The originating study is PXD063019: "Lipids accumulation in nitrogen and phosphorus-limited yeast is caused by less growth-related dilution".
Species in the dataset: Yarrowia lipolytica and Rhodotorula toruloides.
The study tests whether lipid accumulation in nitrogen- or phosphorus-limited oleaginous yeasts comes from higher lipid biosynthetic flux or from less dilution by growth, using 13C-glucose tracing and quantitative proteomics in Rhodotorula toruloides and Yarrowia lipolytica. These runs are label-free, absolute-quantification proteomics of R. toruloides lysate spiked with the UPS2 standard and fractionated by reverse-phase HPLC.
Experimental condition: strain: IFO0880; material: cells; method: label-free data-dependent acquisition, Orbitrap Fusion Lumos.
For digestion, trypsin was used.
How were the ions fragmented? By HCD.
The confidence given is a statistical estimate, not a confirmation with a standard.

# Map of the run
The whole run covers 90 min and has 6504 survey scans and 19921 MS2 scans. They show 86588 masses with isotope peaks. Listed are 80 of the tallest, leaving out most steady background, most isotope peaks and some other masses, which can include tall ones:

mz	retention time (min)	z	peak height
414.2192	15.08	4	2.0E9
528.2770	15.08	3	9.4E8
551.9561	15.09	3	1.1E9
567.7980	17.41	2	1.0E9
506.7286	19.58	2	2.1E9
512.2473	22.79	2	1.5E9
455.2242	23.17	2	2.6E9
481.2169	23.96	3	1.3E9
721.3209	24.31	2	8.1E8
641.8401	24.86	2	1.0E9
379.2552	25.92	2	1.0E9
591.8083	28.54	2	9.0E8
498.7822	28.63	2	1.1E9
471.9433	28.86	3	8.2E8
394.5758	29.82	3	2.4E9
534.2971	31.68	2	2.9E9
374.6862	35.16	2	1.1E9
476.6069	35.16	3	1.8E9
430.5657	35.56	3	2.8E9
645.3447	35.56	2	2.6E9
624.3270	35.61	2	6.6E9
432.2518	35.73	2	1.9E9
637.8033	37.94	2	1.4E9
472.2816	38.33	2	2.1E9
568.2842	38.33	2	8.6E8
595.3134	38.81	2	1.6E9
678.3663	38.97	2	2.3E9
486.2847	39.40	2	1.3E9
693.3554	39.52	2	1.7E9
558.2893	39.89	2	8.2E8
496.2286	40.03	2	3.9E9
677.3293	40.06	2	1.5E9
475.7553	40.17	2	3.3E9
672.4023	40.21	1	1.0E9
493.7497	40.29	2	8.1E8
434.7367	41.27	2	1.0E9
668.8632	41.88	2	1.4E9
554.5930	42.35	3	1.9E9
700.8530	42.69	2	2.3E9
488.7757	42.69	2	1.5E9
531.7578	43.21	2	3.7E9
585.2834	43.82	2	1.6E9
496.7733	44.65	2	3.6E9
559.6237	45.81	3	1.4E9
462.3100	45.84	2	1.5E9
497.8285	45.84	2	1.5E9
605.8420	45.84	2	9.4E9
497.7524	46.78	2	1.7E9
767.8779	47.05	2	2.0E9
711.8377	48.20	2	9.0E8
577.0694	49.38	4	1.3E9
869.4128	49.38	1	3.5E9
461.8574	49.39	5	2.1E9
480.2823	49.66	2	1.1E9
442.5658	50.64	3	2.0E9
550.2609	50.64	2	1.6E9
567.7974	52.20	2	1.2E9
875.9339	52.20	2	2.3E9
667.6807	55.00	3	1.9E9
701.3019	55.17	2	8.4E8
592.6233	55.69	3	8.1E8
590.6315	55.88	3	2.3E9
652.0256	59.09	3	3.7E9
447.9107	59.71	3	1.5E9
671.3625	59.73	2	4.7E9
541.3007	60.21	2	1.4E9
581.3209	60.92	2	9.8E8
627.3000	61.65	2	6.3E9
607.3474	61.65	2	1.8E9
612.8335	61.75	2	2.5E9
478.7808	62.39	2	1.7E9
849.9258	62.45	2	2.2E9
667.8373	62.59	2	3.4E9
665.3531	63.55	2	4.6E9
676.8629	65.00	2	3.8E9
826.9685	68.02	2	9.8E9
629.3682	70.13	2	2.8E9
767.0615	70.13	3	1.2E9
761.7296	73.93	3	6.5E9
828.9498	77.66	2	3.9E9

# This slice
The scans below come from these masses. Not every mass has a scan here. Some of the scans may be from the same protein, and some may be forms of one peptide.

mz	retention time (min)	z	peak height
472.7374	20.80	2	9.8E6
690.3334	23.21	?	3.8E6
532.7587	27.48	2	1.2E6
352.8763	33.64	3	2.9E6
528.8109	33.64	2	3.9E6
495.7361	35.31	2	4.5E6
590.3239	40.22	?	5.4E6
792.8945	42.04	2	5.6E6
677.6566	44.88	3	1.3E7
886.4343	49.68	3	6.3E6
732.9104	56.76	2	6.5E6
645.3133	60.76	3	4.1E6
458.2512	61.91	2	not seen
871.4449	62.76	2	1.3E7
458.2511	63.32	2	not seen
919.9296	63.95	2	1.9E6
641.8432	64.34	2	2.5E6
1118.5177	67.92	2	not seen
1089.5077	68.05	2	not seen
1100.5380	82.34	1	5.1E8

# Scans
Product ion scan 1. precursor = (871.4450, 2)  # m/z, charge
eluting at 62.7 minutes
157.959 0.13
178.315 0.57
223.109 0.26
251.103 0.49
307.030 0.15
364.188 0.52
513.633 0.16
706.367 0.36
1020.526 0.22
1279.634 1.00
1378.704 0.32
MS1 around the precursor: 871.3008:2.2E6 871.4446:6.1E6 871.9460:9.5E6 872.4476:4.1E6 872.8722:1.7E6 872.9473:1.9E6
Leading candidate: SYLVGTTNSIFQQQR, probability 90%
Protein: Transport protein Avl9-domain containing protein (FGENESH: predicted gene_6.254, A0A0K3CJU6)
Labelled peaks:
- a2, 223.11
- b2, 251.10
- b3, 364.19
- y5, 706.37
- y8, 1020.53
- y11, 1279.63
- y12, 1378.70

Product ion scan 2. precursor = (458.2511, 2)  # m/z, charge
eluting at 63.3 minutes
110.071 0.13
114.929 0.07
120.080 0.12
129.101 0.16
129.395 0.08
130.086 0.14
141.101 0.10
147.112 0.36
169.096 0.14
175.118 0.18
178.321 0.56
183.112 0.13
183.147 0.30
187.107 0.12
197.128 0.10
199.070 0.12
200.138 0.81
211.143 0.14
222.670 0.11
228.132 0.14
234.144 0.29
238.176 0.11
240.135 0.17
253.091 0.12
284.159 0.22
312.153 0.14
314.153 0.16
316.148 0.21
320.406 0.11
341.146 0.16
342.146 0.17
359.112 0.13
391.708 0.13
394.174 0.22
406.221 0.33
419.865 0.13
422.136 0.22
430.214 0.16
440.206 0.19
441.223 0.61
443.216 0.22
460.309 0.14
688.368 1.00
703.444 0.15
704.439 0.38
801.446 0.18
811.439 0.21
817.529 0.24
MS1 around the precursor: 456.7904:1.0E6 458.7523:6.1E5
Leading candidate: NLC(nem)LLSK, probability 95%
Protein: histone acetyltransferase (RHTO0S_06e09978g, A0A061AX49)
Labelled peaks:
- y1-H2O, 129.10
- y1-NH3, 130.09
- y1, 147.11
- a2, 200.14
- b2, 228.13
- y2, 234.14
- y4, 460.31
- y5, 688.37
- y6, 801.45

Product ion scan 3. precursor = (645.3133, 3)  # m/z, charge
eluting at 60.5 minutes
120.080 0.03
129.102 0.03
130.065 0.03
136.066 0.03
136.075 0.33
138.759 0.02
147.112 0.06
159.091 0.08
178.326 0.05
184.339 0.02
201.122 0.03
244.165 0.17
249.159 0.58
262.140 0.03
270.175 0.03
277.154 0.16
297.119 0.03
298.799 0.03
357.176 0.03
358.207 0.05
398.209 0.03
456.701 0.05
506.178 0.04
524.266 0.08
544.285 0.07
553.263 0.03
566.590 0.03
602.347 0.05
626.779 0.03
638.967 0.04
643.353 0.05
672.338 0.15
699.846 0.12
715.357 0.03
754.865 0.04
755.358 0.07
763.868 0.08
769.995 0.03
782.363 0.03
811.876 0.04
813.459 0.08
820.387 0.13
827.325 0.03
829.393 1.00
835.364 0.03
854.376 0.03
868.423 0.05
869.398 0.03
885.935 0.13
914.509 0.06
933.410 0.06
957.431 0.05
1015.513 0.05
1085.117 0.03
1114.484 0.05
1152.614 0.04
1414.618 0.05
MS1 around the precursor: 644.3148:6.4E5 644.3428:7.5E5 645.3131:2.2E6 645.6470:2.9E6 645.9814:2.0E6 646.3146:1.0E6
Leading candidate: YIM(ox)QC(nem)HTTGLVWNPK picked at isotope +2, probability 99%
Protein: Adenylyl cyclase-associated protein (AAT19DRAFT_15337, A0A2T0A6Z2)
Labelled peaks:
- y1-H2O, 129.10
- Imm-Y, 136.08
- y1, 147.11
- Imm-W, 159.09
- y2, 244.17
- a2, 249.16
- b2, 277.15
- y3, 358.21
- y4, 544.29
- p-NH3^3+, 638.97
- y5, 643.35
- y12^2+, 754.87
- y7, 813.46
- y8, 914.51
- y10, 1152.61

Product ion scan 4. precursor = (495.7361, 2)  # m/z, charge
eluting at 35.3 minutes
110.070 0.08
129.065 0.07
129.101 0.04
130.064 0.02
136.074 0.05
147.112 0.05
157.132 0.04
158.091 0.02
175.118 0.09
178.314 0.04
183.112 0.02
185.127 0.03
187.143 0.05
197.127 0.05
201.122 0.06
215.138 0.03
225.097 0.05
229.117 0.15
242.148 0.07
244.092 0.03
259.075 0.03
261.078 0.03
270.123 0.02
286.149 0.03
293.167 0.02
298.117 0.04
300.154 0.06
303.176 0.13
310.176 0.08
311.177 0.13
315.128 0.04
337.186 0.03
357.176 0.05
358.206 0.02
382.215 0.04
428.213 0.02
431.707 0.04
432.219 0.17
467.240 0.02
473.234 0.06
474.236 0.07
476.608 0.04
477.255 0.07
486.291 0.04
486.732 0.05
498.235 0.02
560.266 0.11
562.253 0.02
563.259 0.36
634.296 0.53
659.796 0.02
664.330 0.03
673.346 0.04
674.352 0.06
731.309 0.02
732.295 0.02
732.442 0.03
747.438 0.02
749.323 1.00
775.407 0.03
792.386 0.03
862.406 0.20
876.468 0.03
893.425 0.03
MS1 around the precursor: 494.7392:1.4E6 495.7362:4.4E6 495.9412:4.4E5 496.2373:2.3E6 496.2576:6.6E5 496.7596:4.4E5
Leading candidate: GALDAMEQR, probability 99%
Protein: Exocyst complex component SEC15 (Rt10032_c19g6239, A0A511KPC1)
Labelled peaks:
- b2, 129.07
- AL-CO internal, 157.13
- y1-NH3, 158.09
- y1, 175.12
- AL internal, 185.13
- LD-CO internal, 201.12
- LD internal, 229.12
- b3, 242.15
- y2-NH3, 286.15
- ALD internal, 300.15
- y2, 303.18
- b4, 357.18
- b5, 428.21
- y7^2+, 431.71
- y3, 432.22
- p-H2O^2+, 486.73
- y4, 563.26
- y5, 634.30
- y6-H2O, 731.31
- y6-NH3, 732.30
- y6, 749.32
- y7, 862.41

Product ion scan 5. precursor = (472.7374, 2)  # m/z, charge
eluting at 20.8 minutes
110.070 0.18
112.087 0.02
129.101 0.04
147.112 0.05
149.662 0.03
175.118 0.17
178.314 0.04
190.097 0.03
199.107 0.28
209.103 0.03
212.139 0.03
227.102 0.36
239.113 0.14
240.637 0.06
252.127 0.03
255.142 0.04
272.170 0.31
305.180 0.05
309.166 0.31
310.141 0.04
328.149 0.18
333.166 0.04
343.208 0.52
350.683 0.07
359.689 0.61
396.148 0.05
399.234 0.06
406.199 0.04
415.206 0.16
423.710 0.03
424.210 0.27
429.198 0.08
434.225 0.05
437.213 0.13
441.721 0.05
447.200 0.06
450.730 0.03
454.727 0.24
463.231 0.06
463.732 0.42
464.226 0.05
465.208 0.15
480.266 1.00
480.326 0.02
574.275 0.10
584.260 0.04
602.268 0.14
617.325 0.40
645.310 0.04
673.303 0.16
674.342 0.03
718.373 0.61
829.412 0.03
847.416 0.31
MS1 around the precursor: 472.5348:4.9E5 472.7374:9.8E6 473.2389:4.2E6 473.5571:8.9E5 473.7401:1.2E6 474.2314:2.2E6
Leading candidate: none found

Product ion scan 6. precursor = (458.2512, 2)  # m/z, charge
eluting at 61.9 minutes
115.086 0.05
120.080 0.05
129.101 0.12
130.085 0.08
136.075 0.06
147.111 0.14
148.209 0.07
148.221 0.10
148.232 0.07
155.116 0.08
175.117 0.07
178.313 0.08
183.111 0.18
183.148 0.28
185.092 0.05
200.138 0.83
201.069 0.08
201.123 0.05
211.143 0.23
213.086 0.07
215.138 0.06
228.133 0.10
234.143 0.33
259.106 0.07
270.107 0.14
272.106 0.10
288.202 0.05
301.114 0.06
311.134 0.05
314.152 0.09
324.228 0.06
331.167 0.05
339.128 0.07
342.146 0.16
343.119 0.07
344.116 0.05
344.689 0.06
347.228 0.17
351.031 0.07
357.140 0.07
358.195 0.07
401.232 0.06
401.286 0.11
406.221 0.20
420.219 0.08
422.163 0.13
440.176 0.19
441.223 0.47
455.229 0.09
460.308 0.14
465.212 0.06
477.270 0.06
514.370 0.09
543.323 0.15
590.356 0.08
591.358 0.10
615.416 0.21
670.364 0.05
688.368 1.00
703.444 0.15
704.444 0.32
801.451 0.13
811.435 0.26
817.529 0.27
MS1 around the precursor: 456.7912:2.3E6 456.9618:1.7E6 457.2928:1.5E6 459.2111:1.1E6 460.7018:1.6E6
Same precursor as scan 2. The peaks in common include that scan's b2, y1, y2, y4, y5 and y6.
Leading candidate: NLC(nem)LLSK, probability 98%
Protein: histone acetyltransferase (RHTO0S_06e09978g, A0A061AX49)
Labelled peaks:
- y1-H2O, 129.10
- y1-NH3, 130.09
- y1, 147.11
- a2, 200.14
- b2, 228.13
- y2, 234.14
- y5^2+, 344.69
- y3, 347.23
- y6^2+, 401.23
- LC(nem)L internal, 455.23
- y4, 460.31
- y5-H2O, 670.36
- y5, 688.37
- y6, 801.45

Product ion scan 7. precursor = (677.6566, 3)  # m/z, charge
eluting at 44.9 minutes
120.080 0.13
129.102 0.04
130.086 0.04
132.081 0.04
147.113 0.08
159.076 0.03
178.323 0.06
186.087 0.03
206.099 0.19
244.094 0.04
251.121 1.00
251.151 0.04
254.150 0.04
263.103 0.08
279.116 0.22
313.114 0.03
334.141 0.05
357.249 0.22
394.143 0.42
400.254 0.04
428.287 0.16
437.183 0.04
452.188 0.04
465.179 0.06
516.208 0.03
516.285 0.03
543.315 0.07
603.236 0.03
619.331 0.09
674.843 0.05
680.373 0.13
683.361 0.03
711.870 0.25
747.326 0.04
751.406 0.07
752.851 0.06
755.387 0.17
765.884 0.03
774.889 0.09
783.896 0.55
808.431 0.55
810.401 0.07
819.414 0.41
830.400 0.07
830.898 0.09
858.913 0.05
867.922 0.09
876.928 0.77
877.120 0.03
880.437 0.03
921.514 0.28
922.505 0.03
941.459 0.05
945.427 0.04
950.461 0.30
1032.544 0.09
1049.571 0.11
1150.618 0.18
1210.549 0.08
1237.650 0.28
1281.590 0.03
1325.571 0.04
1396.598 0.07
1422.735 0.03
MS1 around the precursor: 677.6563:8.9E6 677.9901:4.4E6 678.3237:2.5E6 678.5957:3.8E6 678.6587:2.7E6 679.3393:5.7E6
Leading candidate: MFDAGSGQSTQIGAHDAPIK, probability 99%
Protein: RHTO0S01e13652g1_1 (RHTO0S_01e13652g, A0A061AG13)
Labelled peaks:
- Imm-F, 120.08
- y1-H2O, 129.10
- y1-NH3, 130.09
- y1, 147.11
- GQ internal, 186.09
- DAG internal, 244.09
- a2, 251.12
- FD internal, 263.10
- b2, 279.12
- FDA internal, 334.14
- y3, 357.25
- b3, 394.14
- y4, 428.29
- a4, 437.18
- b4, 465.18
- y10-H2O^2+, 516.29
- y5, 543.32
- y12^2+, 619.33
- y13-NH3^2+, 674.84
- y6, 680.37
- y13^2+, 683.36
- y14^2+, 711.87
- y7, 751.41
- y15^2+, 755.39
- y16-H2O^2+, 774.89
- y16^2+, 783.90
- y8, 808.43
- y17^2+, 819.41
- y18-H2O^2+, 867.92
- y18^2+, 876.93
- y9, 921.51
- y19-H2O^2+, 941.46
- y19^2+, 950.46
- y10-NH3, 1032.54
- y10, 1049.57
- y11, 1150.62
- y12, 1237.65
- y14, 1422.74

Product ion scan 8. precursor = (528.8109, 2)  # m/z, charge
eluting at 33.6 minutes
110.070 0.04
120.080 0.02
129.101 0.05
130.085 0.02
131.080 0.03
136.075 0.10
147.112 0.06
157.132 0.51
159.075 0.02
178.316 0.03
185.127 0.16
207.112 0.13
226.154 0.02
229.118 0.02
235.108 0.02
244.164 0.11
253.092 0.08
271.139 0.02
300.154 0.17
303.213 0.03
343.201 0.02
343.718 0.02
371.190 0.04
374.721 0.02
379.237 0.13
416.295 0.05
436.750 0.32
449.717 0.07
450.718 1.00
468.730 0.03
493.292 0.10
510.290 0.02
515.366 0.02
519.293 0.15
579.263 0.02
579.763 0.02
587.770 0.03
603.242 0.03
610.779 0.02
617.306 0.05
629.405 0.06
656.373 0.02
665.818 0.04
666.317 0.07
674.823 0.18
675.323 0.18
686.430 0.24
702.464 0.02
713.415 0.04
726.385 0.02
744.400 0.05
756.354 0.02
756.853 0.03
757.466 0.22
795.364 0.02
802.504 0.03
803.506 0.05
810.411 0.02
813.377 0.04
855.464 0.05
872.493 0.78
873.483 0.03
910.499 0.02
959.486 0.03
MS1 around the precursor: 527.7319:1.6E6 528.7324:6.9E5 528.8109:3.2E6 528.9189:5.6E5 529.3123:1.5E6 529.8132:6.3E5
Leading candidate: AIDAGNVLRK, probability 99%
Protein: histone acetyltransferase (RHTO0S_06e09978g, A0A061AX49)
Labelled peaks:
- y1-H2O, 129.10
- y1-NH3, 130.09
- y1, 147.11
- a2, 157.13
- b2, 185.13
- ID internal, 229.12
- GNV internal, 271.14
- b3, 300.15
- y2, 303.21
- y6^2+, 343.72
- b4, 371.19
- y7^2+, 379.24
- y3, 416.30
- y8^2+, 436.75
- y9^2+, 493.29
- y4, 515.37
- y5, 629.41
- y6, 686.43
- y7, 757.47
- y8-NH3, 855.46
- y8, 872.49
- b9, 910.50

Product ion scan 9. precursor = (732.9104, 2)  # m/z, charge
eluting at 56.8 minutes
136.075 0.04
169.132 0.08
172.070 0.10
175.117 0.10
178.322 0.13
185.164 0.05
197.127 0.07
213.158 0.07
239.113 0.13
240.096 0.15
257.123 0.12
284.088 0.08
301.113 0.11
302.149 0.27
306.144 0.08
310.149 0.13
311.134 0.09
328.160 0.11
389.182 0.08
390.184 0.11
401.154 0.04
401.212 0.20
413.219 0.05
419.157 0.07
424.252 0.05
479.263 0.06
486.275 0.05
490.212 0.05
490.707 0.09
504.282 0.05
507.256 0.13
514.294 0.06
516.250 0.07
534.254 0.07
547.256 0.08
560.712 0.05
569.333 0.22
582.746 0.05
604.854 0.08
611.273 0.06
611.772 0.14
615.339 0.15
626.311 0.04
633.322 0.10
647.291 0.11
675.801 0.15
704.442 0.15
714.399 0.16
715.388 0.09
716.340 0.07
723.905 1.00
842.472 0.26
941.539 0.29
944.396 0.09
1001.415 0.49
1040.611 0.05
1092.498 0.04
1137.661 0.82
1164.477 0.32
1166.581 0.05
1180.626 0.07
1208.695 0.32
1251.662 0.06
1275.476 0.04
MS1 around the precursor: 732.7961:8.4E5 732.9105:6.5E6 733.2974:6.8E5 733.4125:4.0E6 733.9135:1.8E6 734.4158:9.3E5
Leading candidate: QQAPVVQVTLPER, probability 99%
Protein: RHTO0S01e13652g1_1 (RHTO0S_01e13652g, A0A061AG13)
Labelled peaks:
- PV-CO internal, 169.13
- y1, 175.12
- PV internal, 197.13
- b2-H2O, 239.11
- b2-NH3, 240.10
- b2, 257.12
- b3-H2O, 310.15
- b3-NH3, 311.13
- b3, 328.16
- y3, 401.21
- y7-NH3^2+, 413.22
- PVVQ internal, 424.25
- b5-NH3, 507.26
- y4, 514.29
- y10^2+, 569.33
- y11^2+, 604.85
- y5, 615.34
- p-H2O^2+, 723.91
- y7, 842.47
- y8, 941.54
- y9, 1040.61
- y10, 1137.66
- y11, 1208.70

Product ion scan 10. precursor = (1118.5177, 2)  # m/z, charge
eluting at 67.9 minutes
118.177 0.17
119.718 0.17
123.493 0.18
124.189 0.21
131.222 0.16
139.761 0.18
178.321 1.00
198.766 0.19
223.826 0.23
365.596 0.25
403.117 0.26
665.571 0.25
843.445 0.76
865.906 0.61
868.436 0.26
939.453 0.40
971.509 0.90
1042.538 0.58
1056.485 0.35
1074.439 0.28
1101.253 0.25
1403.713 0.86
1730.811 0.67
Leading candidate: AAESFPDDPTYAGAPAMNALAR, probability 90%
Protein: Proteophosphoglycan ppg4 (AAT19DRAFT_16748, A0A2T0A476)
Labelled peaks:
- y8, 843.45
- y17^2+, 865.91
- y18^2+, 939.45
- y10, 971.51
- y11, 1042.54
- y14, 1403.71
- y17, 1730.81

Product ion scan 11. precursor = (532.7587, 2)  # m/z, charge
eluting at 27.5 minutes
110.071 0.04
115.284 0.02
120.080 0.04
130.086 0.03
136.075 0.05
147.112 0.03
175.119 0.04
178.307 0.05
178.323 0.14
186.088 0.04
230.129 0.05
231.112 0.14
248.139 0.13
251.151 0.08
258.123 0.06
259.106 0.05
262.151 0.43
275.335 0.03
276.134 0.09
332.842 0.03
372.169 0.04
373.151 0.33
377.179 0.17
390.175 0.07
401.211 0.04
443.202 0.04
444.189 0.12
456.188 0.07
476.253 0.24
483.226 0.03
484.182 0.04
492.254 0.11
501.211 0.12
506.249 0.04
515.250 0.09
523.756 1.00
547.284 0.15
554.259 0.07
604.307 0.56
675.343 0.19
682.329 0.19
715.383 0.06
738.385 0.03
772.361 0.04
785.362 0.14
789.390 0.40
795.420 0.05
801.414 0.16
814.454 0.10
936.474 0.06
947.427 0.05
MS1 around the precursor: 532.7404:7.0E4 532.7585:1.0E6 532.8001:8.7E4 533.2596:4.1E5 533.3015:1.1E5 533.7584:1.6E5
Leading candidate: QFNAGAVDSR, probability 99%
Protein: Aspartic peptidase domain-containing protein (FGENESH: predicted gene_2.487, A0A0K3C9X8)
Labelled peaks:
- Imm-F, 120.08
- y1, 175.12
- NA internal, 186.09
- a2, 248.14
- b2-H2O, 258.12
- b2-NH3, 259.11
- y2, 262.15
- b2, 276.13
- b3-H2O, 372.17
- b3-NH3, 373.15
- y3, 377.18
- b3, 390.18
- b4-H2O, 443.20
- b4-NH3, 444.19
- y4, 476.25
- b5-NH3, 501.21
- p-H2O^2+, 523.76
- y5, 547.28
- y6, 604.31
- y7, 675.34
- y8-NH3, 772.36
- b8-H2O, 785.36
- y8, 789.39

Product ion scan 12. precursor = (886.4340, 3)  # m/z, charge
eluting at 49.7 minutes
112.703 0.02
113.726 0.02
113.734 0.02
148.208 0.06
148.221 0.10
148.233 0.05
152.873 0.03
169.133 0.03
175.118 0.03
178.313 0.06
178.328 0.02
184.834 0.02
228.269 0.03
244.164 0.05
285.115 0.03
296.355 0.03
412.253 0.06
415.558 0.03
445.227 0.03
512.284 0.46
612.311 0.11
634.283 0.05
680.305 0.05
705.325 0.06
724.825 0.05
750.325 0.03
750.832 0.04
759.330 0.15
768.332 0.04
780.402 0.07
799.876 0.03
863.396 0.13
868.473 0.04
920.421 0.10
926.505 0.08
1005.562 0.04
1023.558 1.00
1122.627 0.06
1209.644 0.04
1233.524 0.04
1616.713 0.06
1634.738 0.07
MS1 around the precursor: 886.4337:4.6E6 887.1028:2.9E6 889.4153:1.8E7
Leading candidate: PVHDANASAGPSESGASVPPFGAAAPAPK, probability 90%
Protein: Ubinuclein middle domain-containing protein (FGENESH: predicted gene_1.498, A0A0K3C7K4)
Labelled peaks:
- a2, 169.13
- y2, 244.16
- y4, 412.25
- y11^2+, 512.28
- b6, 634.28
- b15-H2O^2+, 680.31
- b7, 705.33
- b16^2+, 724.83
- b17-H2O^2+, 759.33
- b17^2+, 768.33
- b9, 863.40
- b10, 920.42
- y10, 926.51
- y11, 1023.56
- y12, 1122.63
- y13, 1209.64
- b18-H2O, 1616.71
- b18, 1634.74

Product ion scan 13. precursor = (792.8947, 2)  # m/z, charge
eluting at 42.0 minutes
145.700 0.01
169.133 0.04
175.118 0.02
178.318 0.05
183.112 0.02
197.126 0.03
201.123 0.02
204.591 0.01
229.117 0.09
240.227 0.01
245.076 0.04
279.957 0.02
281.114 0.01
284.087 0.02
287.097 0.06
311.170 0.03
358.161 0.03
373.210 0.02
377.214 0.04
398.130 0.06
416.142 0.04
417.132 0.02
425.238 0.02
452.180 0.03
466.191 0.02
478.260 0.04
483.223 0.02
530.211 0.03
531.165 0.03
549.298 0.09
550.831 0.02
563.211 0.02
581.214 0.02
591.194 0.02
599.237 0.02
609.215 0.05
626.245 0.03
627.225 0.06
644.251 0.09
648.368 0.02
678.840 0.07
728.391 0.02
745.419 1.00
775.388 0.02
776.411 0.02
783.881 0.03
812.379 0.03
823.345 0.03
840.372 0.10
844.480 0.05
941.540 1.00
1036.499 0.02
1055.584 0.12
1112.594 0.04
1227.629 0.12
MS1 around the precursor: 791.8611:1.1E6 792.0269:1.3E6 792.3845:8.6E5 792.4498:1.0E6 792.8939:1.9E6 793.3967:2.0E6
Leading candidate: LDEN(deam)GNPVPVATTTR, probability 99%
Protein: Ubinuclein middle domain-containing protein (FGENESH: predicted gene_1.498, A0A0K3C7K4)
Labelled peaks:
- PV-CO internal, 169.13
- y1, 175.12
- PV internal, 197.13
- a2, 201.12
- b2, 229.12
- DE internal, 245.08
- N(deam)GN internal, 287.10
- NPV internal, 311.17
- b3, 358.16
- y7^2+, 373.21
- y3, 377.21
- EN(deam)GN internal, 416.14
- y4, 478.26
- b5, 530.21
- y5, 549.30
- b6-H2O, 626.25
- b6-NH3, 627.23
- b6, 644.25
- y6, 648.37
- y13^2+, 678.84
- y7-NH3, 728.39
- y7, 745.42
- a8, 812.38
- b8-NH3, 823.35
- b8, 840.37
- y8, 844.48
- y9, 941.54
- b10, 1036.50
- y10, 1055.58
- y11, 1112.59
- y12, 1227.63

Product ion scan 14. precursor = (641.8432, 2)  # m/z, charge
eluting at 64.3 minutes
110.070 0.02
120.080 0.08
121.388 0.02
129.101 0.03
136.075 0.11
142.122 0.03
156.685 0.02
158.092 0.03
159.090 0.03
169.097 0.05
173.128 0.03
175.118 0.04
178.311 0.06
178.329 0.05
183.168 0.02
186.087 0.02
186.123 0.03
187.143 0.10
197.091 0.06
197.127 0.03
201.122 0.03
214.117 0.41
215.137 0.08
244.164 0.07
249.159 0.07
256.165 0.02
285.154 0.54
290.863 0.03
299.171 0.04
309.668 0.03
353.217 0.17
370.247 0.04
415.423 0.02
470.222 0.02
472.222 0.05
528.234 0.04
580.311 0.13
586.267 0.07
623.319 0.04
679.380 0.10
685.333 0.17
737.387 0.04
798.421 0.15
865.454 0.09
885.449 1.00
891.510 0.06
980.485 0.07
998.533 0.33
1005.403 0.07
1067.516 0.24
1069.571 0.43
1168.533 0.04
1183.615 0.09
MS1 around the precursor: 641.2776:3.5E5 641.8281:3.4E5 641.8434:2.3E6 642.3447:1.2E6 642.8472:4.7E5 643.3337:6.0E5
Leading candidate: VNAISLVNC(nem)PK, probability 99%
Protein: Adenylyl cyclase-associated protein (AAT19DRAFT_15337, A0A2T0A6Z2)
Labelled peaks:
- y1-H2O, 129.10
- NA-CO internal, 158.09
- IS-CO internal, 173.13
- NA internal, 186.09
- a2, 186.12
- b2-NH3, 197.09
- IS internal, 201.12
- b2, 214.12
- y2, 244.16
- b3, 285.15
- NAI internal, 299.17
- y3, 472.22
- y4, 586.27
- y5, 685.33
- y6, 798.42
- y7, 885.45
- y8, 998.53
- y9, 1069.57
- y10, 1183.62

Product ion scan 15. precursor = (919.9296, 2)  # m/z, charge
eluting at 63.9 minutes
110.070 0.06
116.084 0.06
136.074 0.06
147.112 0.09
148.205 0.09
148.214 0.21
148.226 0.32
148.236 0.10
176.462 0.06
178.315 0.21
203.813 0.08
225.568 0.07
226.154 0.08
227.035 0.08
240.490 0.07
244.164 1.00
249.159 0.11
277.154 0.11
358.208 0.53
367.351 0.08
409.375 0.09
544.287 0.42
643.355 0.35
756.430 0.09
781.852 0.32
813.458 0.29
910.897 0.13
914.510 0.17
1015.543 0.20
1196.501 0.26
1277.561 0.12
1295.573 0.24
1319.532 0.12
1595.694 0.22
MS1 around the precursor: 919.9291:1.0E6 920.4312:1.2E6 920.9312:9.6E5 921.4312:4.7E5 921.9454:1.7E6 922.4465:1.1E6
Leading candidate: YIMQC(triox)HTTGLVWNPK, probability 80%
Protein: Adenylyl cyclase-associated protein (AAT19DRAFT_15337, A0A2T0A6Z2), if the peptide is right
Labelled peaks:
- Imm-H, 110.07
- Imm-Y, 136.07
- y1, 147.11
- y2-H2O, 226.15
- y2, 244.16
- a2, 249.16
- b2, 277.15
- y3, 358.21
- y4, 544.29
- y5, 643.36
- y6, 756.43
- y13^2+, 781.85
- y7, 813.46
- y8, 914.51
- y9, 1015.54
- b10, 1196.50
- b11-H2O, 1277.56
- b11, 1295.57
- b13, 1595.69

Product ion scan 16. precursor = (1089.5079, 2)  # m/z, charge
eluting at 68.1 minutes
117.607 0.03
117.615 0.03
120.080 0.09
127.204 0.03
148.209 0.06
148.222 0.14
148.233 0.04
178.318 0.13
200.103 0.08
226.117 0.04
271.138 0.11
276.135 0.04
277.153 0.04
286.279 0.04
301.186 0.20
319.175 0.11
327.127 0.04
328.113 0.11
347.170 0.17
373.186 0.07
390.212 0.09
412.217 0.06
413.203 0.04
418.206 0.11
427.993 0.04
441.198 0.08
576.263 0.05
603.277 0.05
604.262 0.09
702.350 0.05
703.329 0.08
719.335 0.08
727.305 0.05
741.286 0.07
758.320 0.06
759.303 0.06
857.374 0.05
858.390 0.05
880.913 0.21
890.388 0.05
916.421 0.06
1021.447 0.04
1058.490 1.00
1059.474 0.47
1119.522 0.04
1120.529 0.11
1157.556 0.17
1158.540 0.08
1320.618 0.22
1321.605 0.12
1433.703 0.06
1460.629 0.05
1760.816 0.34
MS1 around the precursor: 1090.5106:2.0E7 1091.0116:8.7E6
Leading candidate: not identified

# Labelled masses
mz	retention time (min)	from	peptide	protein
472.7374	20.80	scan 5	unknown	-
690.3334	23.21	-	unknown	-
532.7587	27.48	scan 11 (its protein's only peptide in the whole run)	QFNAGAVDSR	Aspartic peptidase domain-containing protein (A0A0K3C9X8) (rests on one peptide)
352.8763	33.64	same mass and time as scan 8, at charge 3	AIDAGNVLRK	histone acetyltransferase (A0A061AX49)
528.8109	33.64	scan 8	AIDAGNVLRK	histone acetyltransferase (A0A061AX49)
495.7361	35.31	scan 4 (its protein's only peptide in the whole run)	GALDAMEQR	Exocyst complex component SEC15 (A0A511KPC1) (rests on one peptide)
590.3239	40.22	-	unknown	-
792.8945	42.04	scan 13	LDEN(deam)GNPVPVATTTR	Ubinuclein middle domain-containing protein (A0A0K3C7K4)
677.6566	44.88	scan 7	MFDAGSGQSTQIGAHDAPIK	RHTO0S01e13652g1_1 (A0A061AG13)
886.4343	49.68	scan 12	PVHDANASAGPSESGASVPPFGAAAPAPK	Ubinuclein middle domain-containing protein (A0A0K3C7K4)
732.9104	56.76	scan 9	QQAPVVQVTLPER	RHTO0S01e13652g1_1 (A0A061AG13)
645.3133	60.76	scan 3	YIM(ox)QC(nem)HTTGLVWNPK picked at isotope +2	Adenylyl cyclase-associated protein (A0A2T0A6Z2)
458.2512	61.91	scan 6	NLC(nem)LLSK	histone acetyltransferase (A0A061AX49)
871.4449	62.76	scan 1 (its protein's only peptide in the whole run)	SYLVGTTNSIFQQQR	Transport protein Avl9-domain containing protein (A0A0K3CJU6) (rests on one peptide)
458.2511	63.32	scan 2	NLC(nem)LLSK	histone acetyltransferase (A0A061AX49)
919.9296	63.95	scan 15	YIMQC(triox)HTTGLVWNPK (uncertain)	Adenylyl cyclase-associated protein (A0A2T0A6Z2), if the peptide is right
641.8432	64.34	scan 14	VNAISLVNC(nem)PK	Adenylyl cyclase-associated protein (A0A2T0A6Z2)
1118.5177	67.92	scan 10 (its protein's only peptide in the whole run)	AAESFPDDPTYAGAPAMNALAR	Proteophosphoglycan ppg4 (A0A2T0A476) (rests on one peptide)
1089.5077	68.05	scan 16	unknown	-
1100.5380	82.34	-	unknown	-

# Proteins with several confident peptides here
- Scans 2, 6 and 8: 2 peptides of histone acetyltransferase (RHTO0S_06e09978g, A0A061AX49). These scans cover residues 184-193 and 375-381 of its 570 residues.
- Scans 3 and 14: 2 peptides of Adenylyl cyclase-associated protein (AAT19DRAFT_15337, A0A2T0A6Z2). These scans cover residues 236-250 and 414-424 of its 525 residues. Scan 15 may belong here too.
- Scans 7 and 9: 2 peptides of RHTO0S01e13652g1_1 (RHTO0S_01e13652g, A0A061AG13). These scans cover residues 91-110 and 138-150 of its 350 residues.
- Scans 12 and 13: 2 peptides of Ubinuclein middle domain-containing protein (FGENESH: predicted gene_1.498, A0A0K3C7K4). These scans cover residues 399-413 and 428-456 of its 740 residues.